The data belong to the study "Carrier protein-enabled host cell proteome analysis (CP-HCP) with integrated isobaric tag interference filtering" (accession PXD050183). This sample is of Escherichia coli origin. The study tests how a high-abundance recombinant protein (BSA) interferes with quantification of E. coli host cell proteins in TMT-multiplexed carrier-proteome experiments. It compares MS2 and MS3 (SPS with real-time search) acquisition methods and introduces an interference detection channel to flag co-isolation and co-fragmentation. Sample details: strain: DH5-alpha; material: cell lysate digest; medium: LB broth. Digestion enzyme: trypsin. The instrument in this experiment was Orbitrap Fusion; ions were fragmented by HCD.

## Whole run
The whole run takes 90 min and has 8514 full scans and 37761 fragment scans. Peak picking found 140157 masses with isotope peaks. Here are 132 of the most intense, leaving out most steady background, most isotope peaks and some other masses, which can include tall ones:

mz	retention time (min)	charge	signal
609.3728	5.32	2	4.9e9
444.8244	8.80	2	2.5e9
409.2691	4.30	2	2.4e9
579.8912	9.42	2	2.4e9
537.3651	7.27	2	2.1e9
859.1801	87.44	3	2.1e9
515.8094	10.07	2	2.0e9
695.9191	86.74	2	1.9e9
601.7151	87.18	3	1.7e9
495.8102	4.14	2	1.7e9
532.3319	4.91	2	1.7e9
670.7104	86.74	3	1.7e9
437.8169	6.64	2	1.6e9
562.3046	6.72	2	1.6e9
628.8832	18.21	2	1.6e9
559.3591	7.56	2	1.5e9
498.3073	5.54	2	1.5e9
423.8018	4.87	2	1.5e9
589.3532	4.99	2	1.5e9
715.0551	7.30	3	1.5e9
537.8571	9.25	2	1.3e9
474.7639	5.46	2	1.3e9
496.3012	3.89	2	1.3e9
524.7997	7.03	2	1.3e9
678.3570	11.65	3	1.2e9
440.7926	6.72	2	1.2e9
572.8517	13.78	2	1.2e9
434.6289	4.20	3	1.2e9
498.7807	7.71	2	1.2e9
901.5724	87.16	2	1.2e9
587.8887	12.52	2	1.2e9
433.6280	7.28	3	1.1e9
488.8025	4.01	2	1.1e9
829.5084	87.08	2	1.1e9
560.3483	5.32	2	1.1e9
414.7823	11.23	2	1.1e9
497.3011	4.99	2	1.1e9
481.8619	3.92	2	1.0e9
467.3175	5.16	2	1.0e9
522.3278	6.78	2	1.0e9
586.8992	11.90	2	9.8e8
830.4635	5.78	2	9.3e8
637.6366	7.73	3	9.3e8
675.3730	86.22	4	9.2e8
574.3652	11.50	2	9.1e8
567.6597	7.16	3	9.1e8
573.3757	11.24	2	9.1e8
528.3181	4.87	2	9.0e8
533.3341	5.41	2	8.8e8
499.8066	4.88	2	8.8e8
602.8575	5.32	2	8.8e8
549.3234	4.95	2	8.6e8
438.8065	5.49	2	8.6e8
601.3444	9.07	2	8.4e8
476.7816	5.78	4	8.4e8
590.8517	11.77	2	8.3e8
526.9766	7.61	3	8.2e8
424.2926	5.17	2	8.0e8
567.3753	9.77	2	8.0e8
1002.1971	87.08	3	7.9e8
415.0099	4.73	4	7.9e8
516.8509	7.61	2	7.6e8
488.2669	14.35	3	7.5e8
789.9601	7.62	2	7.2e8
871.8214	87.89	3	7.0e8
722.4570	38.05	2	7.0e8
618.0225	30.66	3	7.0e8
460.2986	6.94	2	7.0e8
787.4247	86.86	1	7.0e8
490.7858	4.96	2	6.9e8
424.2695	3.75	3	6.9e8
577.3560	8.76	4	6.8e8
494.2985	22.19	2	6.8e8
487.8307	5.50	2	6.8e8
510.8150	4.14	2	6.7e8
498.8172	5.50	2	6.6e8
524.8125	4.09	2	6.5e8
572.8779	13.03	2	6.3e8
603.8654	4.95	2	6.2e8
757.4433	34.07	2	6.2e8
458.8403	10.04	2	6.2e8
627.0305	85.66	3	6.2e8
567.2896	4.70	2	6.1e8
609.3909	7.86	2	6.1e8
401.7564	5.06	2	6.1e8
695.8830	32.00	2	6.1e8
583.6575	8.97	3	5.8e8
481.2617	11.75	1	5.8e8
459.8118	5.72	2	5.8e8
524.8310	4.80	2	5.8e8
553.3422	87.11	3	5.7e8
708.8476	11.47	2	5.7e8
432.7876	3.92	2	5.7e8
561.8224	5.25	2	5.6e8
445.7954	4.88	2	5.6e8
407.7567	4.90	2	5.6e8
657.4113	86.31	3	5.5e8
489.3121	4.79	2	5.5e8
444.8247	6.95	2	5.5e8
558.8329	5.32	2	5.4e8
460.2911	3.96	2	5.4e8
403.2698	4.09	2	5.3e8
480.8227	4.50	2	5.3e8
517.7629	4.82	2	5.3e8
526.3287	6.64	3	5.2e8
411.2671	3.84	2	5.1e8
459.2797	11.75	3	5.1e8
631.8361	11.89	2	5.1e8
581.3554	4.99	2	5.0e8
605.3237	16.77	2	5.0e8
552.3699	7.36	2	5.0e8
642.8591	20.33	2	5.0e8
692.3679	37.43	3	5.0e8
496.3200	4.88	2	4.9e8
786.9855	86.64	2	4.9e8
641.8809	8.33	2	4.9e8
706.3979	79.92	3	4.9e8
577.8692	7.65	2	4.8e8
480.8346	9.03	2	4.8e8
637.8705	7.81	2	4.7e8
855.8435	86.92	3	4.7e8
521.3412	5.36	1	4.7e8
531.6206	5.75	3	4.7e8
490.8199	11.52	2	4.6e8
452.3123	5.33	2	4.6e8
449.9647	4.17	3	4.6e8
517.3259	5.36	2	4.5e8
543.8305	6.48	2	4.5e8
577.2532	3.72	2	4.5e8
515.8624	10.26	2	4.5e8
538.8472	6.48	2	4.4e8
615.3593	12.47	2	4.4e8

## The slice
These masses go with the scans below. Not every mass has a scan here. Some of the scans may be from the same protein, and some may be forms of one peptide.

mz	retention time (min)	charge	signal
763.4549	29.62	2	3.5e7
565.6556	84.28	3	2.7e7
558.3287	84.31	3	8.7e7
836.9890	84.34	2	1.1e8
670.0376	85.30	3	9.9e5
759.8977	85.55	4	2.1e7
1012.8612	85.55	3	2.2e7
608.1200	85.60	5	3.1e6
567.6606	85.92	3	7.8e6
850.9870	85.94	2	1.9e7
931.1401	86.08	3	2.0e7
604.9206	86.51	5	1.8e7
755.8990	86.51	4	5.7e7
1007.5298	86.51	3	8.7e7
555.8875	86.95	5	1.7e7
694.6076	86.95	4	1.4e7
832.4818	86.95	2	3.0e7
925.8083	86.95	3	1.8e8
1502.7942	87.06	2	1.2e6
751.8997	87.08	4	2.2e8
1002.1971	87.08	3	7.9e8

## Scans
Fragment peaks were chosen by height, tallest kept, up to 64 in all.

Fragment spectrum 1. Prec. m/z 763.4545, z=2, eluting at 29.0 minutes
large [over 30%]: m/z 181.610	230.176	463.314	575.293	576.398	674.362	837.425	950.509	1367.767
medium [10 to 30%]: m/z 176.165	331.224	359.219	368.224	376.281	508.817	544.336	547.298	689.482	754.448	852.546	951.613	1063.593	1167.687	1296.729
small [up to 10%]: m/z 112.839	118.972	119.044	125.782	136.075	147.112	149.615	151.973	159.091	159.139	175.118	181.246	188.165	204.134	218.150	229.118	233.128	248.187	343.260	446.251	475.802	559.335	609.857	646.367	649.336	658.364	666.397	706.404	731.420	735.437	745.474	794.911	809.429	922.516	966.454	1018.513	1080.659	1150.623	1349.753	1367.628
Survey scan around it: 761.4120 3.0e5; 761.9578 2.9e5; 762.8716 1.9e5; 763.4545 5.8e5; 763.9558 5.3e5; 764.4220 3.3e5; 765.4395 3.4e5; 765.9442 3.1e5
What each peak is:
376.281  y1
463.314  y2
576.398  y3
689.482  y4
852.546  y5
951.613  y6
1080.659  y7
1167.687  y8
359.219  b1
446.251  b2
575.293  b3
674.362  b4
837.425  b5
950.509  b6
1063.593  b7
1150.623  b8
331.224  a1
547.298  a3
646.367  a4
809.429  a5
922.516  a6
754.448  parent-H2O(2+)
229.118  internal-EV
136.075  immonium Y
Candidate sequences:
#1 (+229.16)-ESEVYILSK(+229.16) | very high, 99%

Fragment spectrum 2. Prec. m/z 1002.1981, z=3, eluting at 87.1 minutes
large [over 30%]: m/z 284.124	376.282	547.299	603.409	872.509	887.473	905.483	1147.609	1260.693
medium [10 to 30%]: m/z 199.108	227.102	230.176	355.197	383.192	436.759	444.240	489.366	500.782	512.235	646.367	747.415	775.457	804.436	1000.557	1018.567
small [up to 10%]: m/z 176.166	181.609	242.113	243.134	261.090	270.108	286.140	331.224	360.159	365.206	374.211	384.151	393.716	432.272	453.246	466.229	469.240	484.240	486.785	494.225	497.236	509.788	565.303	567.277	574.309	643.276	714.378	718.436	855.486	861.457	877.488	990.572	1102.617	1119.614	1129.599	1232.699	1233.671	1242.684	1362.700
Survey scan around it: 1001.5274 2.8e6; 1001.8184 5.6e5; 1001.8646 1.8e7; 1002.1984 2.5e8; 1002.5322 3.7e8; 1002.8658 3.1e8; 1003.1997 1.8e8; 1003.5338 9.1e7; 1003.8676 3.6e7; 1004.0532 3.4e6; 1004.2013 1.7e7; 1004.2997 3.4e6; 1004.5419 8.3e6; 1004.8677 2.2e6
What each peak is:
376.282  y1
489.366  y2
603.409  y3
718.436  y4
775.457  y5
872.509  y6
436.759  y6(2+)
1102.617  y8
1233.671  y9
1362.700  y10
1129.599  y19(2+)
331.224  b1
432.272  b2
547.299  b3
646.367  b4
747.415  b5
804.436  b6
905.483  b7
1018.567  b8
1147.609  b9
1260.693  b10
855.486  y6-NH3
887.473  b7-H2O
1000.557  b8-H2O
1242.684  b10-H2O
877.488  a7
990.572  a8
1119.614  a9
1232.699  a10
199.108  internal-PE-CO
227.102  internal-PE
243.134  internal-IE
261.090  internal-EM
270.108  internal-PGD
284.124  internal-PEG
286.140  internal-EGV
383.192  internal-PEGV
384.151  internal-PGDN
Candidate sequences:
#1 (+229.16)-TTDVTGTIELPEGVEMVMPGDNIK(+229.16) | very high, 99%

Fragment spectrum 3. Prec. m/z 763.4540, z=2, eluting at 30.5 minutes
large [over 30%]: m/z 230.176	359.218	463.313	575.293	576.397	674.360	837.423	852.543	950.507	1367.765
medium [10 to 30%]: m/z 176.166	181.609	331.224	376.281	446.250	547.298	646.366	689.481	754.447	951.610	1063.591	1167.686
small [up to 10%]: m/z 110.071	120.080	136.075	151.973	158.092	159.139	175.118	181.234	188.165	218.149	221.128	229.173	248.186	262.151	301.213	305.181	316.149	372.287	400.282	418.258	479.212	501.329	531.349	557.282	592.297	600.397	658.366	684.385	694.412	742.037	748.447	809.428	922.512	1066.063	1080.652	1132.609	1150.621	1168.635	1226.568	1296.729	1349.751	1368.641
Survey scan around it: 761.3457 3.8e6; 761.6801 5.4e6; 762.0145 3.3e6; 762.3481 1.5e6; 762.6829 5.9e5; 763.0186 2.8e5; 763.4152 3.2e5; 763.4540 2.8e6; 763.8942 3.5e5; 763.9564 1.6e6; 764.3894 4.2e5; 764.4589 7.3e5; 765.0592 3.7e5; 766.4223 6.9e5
The same precursor as scan 1, but 2 min later. Recurring here: scan 1's y1, y2, y3, y4, y5, y6, y7 and y8.
What each peak is:
376.281  y1
463.313  y2
576.397  y3
689.481  y4
852.543  y5
951.610  y6
1080.652  y7
1167.686  y8
359.218  b1
446.250  b2
575.293  b3
674.360  b4
837.423  b5
950.507  b6
1063.591  b7
1150.621  b8
557.282  b3-H2O
1132.609  b8-H2O
331.224  a1
418.258  a2
547.298  a3
646.366  a4
809.428  a5
922.512  a6
754.447  parent-H2O(2+)
316.149  internal-SEV
136.075  immonium Y
Candidate sequences:
#1 (+229.16)-ESEVYILSK(+229.16) | very high, 99%

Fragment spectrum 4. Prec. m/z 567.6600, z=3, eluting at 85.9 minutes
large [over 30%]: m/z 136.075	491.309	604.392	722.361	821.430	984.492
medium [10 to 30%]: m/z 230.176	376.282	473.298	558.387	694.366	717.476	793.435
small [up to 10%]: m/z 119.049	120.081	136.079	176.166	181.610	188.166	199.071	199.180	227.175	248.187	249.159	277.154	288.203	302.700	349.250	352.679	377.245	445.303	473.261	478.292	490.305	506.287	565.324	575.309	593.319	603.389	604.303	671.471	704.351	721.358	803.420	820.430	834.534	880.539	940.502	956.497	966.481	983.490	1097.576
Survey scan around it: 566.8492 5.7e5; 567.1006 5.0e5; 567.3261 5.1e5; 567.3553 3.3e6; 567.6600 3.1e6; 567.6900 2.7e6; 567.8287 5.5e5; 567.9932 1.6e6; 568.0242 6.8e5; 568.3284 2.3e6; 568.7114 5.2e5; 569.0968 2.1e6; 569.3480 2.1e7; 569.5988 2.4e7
What each peak is:
376.282  y1
491.309  y2
604.392  y3
302.700  y3(2+)
717.476  y4
880.539  y5
490.305  y6(2+)
377.245  b1
506.287  b2
593.319  b3
722.361  b4
821.430  b5
984.492  b6
1097.576  b7
473.298  y2-H2O
575.309  b3-H2O
704.351  b4-H2O
803.420  b5-H2O
966.481  b6-H2O
349.250  a1
478.292  a2
565.324  a3
694.366  a4
793.435  a5
956.497  a6
199.180  internal-IL-CO
227.175  internal-IL
249.159  internal-YI-CO
277.154  internal-YI
120.081  immonium F
136.075  immonium Y
Candidate sequences:
#1 (+229.16)-FESEVYILS(+27.99)K(+229.16) | high, 90%

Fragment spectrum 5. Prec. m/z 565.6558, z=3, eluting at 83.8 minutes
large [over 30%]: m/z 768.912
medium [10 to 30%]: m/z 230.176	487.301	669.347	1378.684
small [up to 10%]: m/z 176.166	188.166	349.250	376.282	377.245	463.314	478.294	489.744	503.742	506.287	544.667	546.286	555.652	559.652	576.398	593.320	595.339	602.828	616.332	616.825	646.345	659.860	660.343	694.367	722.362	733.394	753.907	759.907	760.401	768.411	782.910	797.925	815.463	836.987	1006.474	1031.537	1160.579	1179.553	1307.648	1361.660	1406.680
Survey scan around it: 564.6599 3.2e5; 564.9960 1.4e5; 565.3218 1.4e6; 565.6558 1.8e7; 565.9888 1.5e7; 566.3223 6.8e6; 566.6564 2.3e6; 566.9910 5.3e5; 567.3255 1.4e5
What each peak is: none made
Candidate sequences: no reliable match

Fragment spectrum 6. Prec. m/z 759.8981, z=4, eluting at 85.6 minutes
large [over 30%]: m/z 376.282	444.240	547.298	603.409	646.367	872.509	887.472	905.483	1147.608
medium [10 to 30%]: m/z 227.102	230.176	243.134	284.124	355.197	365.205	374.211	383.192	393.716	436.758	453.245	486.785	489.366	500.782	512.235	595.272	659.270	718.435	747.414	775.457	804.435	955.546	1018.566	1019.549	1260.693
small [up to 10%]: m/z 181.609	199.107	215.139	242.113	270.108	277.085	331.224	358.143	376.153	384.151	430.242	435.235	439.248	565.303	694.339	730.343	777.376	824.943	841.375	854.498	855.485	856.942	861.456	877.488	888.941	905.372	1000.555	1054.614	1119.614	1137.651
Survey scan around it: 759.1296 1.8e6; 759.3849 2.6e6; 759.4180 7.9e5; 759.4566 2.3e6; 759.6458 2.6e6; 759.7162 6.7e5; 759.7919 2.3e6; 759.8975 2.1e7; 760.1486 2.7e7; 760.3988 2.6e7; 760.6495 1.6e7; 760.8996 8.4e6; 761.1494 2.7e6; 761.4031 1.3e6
Relative to scan 2, the neutral mass is about 31.99 Da heavier. Recurring here: scan 2's b10, y1, y2, y3, y4, y5, y6 and y6(2+).
What each peak is:
376.282  y1
489.366  y2
603.409  y3
718.435  y4
775.457  y5
872.509  y6
436.758  y6(2+)
1019.549  y7
888.941  y14(2+)
331.224  b1
547.298  b3
646.367  b4
747.414  b5
804.435  b6
905.483  b7
1018.566  b8
1147.608  b9
1260.693  b10
854.498  y6-H2O
855.485  y6-NH3
955.546  y7-CH4SO
1054.614  y8-CH4SO
856.942  y14-CH4SO(2+)
887.472  b7-H2O
1000.555  b8-H2O
877.488  a7
1119.614  a9
199.107  internal-PE-CO
215.139  internal-TI
227.102  internal-PE
243.134  internal-IE
270.108  internal-PGD
277.085  internal-EM(+15.99)
284.124  internal-PEG
358.143  internal-VEM(+15.99)-H2O
376.153  internal-VEM(+15.99)
383.192  internal-PEGV
384.151  internal-PGDN
Candidate sequences:
#1 (+229.16)-TTDVTGTIELPEGVEM(+15.99)VM(+15.99)PGDNIK(+229.16) | very high, 99%

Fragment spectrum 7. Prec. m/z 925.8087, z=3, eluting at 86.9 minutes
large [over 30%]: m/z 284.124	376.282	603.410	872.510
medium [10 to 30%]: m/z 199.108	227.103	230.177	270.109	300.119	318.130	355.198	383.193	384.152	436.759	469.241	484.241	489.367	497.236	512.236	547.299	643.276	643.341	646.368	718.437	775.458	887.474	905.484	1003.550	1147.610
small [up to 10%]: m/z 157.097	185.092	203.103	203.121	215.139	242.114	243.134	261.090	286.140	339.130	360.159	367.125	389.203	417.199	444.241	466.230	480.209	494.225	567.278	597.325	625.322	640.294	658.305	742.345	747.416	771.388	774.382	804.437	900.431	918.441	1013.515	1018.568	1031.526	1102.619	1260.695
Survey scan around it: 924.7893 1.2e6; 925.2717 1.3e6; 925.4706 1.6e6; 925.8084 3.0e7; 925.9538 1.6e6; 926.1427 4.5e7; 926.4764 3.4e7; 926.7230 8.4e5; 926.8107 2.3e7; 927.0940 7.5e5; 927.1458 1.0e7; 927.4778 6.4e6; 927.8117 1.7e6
Relative to scan 2, the neutral mass is about 229.17 Da lighter. The peaks in common include that scan's y1, y2, y3, y4, y5, y6, y6(2+) and y8. Moved by the same mass: that scan's b2 to 203.103, b3 to 318.130, b4 to 417.199, b9 to 918.441, b10 to 1031.526.
What each peak is:
376.282  y1
489.367  y2
603.410  y3
718.437  y4
775.458  y5
872.510  y6
436.759  y6(2+)
1003.550  y7
1102.619  y8
203.103  b2
318.130  b3
417.199  b4
918.441  b9
1031.526  b10
185.092  b2-H2O
300.119  b3-H2O
658.305  b7-H2O
771.388  b8-H2O
900.431  b9-H2O
1013.515  b10-H2O
389.203  a4
157.097  internal-GV
199.108  internal-PE-CO
215.139  internal-TI
227.103  internal-PE
243.134  internal-IE
261.090  internal-EM
270.109  internal-PGD
284.124  internal-PEG
286.140  internal-EGV
360.159  internal-VEM
383.193  internal-PEGV
384.152  internal-PGDN
497.236  internal-PGDNI
512.236  internal-PEGVE
643.276  internal-PEGVEM
Candidate sequences:
#1 TTDVTGTIELPEGVEMVMPGDNIK(+229.16) | very high, 99%

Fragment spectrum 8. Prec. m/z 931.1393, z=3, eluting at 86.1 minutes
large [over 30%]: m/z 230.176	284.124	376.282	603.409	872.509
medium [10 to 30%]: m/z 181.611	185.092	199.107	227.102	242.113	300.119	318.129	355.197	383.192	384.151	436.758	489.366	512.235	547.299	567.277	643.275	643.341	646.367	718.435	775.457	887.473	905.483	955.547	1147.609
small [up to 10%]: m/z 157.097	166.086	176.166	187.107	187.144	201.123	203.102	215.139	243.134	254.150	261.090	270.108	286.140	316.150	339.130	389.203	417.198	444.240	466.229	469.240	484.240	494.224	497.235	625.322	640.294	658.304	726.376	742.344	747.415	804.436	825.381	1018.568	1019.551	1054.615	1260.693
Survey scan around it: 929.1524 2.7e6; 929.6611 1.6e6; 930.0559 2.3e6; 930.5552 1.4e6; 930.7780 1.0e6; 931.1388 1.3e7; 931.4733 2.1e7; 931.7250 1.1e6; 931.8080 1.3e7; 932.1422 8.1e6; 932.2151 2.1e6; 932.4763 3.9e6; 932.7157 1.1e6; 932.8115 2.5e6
Relative to scan 6, this peptide measures about 245.17 Da lighter. Recurring here: that scan's y1, y2, y3, y4, y5, y6, y6(2+) and y7.
What each peak is:
376.282  y1
489.366  y2
603.409  y3
718.435  y4
775.457  y5
872.509  y6
436.758  y6(2+)
1019.551  y7
625.322  y9(2+)
203.102  b2
318.129  b3
417.198  b4
955.547  y7-CH4SO
1054.615  y8-CH4SO
185.092  b2-H2O
300.119  b3-H2O
658.304  b7-H2O
389.203  a4
270.108  internal-PGD
284.124  internal-PEG
286.140  internal-EGV
316.150  internal-TDV
383.192  internal-PEGV
384.151  internal-PGDN
497.235  internal-PGDNI
512.235  internal-PEGVE
643.275  internal-PEGVEM
Candidate sequences:
#1 TTDVTGTIELPEGVEMVM(+15.99)PGDNIK(+229.16) | high, 85%

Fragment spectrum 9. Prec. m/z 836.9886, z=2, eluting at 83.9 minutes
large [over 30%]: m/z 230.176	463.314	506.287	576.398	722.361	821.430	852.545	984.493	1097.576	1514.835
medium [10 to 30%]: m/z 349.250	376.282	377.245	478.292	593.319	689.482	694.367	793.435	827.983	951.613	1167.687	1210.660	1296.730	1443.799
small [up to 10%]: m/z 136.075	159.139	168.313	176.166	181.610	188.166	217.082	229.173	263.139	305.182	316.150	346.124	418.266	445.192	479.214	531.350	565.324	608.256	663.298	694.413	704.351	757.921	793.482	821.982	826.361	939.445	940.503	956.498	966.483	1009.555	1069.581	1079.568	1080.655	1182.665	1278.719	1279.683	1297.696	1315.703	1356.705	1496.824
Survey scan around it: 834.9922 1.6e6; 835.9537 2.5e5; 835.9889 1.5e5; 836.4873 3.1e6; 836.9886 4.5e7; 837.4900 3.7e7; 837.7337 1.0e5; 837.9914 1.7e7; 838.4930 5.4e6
Relative to scan 4, this peptide measures about 28.00 Da lighter. The peaks in common include that scan's b1, b2, b3, b4, b5, b6, b7 and y1. Moved by the same mass: scan 4's y2 to 463.314, y3 to 576.398, y4 to 689.482, y5 to 852.545.
What each peak is:
376.282  y1
463.314  y2
576.398  y3
689.482  y4
852.545  y5
951.613  y6
1080.655  y7
1167.687  y8
1296.730  y9
377.245  b1
506.287  b2
593.319  b3
722.361  b4
821.430  b5
984.493  b6
1097.576  b7
1210.660  b8
1297.696  b9
418.266  y5-NH3(2+)
1278.719  y9-H2O
704.351  b4-H2O
966.483  b6-H2O
1079.568  b7-H2O
1279.683  b9-H2O
349.250  a1
478.292  a2
565.324  a3
694.367  a4
793.435  a5
956.498  a6
1069.581  a7
1182.665  a8
827.983  parent-H2O(2+)
217.082  internal-ES
263.139  internal-VY
316.150  internal-SEV
346.124  internal-ESE
445.192  internal-ESEV
479.214  internal-SEVY
136.075  immonium Y
Candidate sequences:
#1 (+229.16)-FESEVYILSK(+229.16) | very high, 99%

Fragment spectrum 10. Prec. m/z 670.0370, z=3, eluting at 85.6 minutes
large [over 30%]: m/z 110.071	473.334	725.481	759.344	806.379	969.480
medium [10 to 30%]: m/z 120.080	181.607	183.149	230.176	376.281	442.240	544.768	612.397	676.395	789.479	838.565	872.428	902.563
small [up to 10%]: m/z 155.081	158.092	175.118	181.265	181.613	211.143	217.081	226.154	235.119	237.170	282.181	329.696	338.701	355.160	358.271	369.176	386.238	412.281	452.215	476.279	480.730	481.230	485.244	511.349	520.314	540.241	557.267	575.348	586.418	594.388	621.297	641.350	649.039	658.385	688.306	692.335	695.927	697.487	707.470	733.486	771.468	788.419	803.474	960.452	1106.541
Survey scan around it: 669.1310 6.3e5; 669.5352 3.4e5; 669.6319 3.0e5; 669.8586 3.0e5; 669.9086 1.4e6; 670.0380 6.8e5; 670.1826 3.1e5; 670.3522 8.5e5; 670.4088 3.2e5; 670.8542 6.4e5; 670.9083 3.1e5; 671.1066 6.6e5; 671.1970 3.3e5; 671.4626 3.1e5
What each peak is:
175.118  y1
442.240  y4
557.267  y5
688.306  y6
759.344  y7
872.428  y8
969.480  y9
485.244  y9(2+)
1106.541  y10
476.279  b2
575.348  b3
676.395  b4
789.479  b5
902.563  b6
520.314  b7(2+)
158.092  y1-NH3
540.241  y5-NH3
544.768  y10-H2O(2+)
658.385  b4-H2O
725.481  b5-CH4SO
771.468  b5-H2O
838.565  b6-CH4SO
183.149  internal-PI-CO
211.143  internal-PI
235.119  internal-HP
282.181  internal-PIA
110.071  immonium H
Candidate sequences:
#1 (+229.16)-M(+15.99)VVTLIHPIAMDD(-18.01)GLR | high, 85%

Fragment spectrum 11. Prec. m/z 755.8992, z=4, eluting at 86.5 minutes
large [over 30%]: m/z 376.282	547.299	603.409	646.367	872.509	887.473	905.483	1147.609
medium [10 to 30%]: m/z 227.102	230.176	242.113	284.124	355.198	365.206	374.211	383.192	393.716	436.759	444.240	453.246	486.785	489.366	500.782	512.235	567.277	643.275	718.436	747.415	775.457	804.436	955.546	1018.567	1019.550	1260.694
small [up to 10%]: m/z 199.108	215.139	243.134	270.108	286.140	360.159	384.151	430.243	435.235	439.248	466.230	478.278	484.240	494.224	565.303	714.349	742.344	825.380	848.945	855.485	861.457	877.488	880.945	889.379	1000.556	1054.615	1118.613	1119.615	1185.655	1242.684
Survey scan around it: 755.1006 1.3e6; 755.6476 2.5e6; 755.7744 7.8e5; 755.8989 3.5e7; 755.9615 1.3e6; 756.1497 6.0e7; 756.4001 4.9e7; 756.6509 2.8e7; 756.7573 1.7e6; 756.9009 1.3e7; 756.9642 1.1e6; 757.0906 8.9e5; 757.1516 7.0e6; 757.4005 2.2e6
Relative to scan 6, this peptide measures about 16.00 Da lighter. Recurring here: that scan's y1, y2, y3, y4, y5, y6, y6(2+) and y7. Moved by the same mass, divided by the ion's charge: scan 6's y14(2+) to 880.945.
What each peak is:
376.282  y1
489.366  y2
603.409  y3
718.436  y4
775.457  y5
872.509  y6
436.759  y6(2+)
1019.550  y7
1118.613  y8
880.945  y14(2+)
547.299  b3
646.367  b4
747.415  b5
804.436  b6
905.483  b7
1018.567  b8
1147.609  b9
1260.694  b10
855.485  y6-NH3
955.546  y7-CH4SO
1054.615  y8-CH4SO
1185.655  y9-CH4SO
848.945  y14-CH4SO(2+)
887.473  b7-H2O
1000.556  b8-H2O
1242.684  b10-H2O
877.488  a7
1119.615  a9
199.108  internal-PE-CO
215.139  internal-TI
227.102  internal-PE
243.134  internal-IE
270.108  internal-PGD
284.124  internal-PEG
286.140  internal-EGV
360.159  internal-VEM
383.192  internal-PEGV
384.151  internal-PGDN
512.235  internal-PEGVE
Candidate sequences:
#1 (+229.16)-TTDVTGTIELPEGVEMVM(+15.99)PGDNIK(+229.16) | high, 95%

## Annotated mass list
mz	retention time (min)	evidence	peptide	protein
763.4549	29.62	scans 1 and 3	(+229.16)-ESEVYILSK(+229.16)	tufA
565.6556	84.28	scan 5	not assigned	-
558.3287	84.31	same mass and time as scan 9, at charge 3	(+229.16)-FESEVYILSK(+229.16)	tufA
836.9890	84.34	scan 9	(+229.16)-FESEVYILSK(+229.16)	tufA
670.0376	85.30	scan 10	(+229.16)-M(+15.99)VVTLIHPIAMDD(-18.01)GLR	tufA
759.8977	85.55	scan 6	(+229.16)-TTDVTGTIELPEGVEM(+15.99)VM(+15.99)PGDNIK(+229.16)	tufA
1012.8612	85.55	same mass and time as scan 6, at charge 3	(+229.16)-TTDVTGTIELPEGVEM(+15.99)VM(+15.99)PGDNIK(+229.16)	tufA
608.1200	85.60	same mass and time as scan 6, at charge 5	(+229.16)-TTDVTGTIELPEGVEM(+15.99)VM(+15.99)PGDNIK(+229.16)	tufA
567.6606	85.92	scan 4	(+229.16)-FESEVYILS(+27.99)K(+229.16)	tufA
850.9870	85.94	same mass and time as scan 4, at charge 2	(+229.16)-FESEVYILS(+27.99)K(+229.16)	tufA
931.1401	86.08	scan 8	TTDVTGTIELPEGVEMVM(+15.99)PGDNIK(+229.16)	tufA
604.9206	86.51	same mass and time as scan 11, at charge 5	(+229.16)-TTDVTGTIELPEGVEMVM(+15.99)PGDNIK(+229.16)	tufA
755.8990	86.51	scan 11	(+229.16)-TTDVTGTIELPEGVEMVM(+15.99)PGDNIK(+229.16)	tufA
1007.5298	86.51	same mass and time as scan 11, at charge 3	(+229.16)-TTDVTGTIELPEGVEMVM(+15.99)PGDNIK(+229.16)	tufA
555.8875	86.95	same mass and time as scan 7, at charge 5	TTDVTGTIELPEGVEMVMPGDNIK(+229.16)	tufA
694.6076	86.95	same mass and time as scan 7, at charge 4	TTDVTGTIELPEGVEMVMPGDNIK(+229.16)	tufA
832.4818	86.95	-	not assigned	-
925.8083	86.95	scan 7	TTDVTGTIELPEGVEMVMPGDNIK(+229.16)	tufA
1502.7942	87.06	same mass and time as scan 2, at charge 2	(+229.16)-TTDVTGTIELPEGVEMVMPGDNIK(+229.16)	tufA
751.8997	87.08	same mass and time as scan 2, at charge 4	(+229.16)-TTDVTGTIELPEGVEMVMPGDNIK(+229.16)	tufA
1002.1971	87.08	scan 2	(+229.16)-TTDVTGTIELPEGVEMVMPGDNIK(+229.16)	tufA

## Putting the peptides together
- Scans 1, 2, 3, 4, 6, 7, 8, 9, 10 and 11: 4 peptides of Elongation factor Tu (tufA, P0A6N3). These scans cover residues 305-314 and 335-374 of its 394 residues.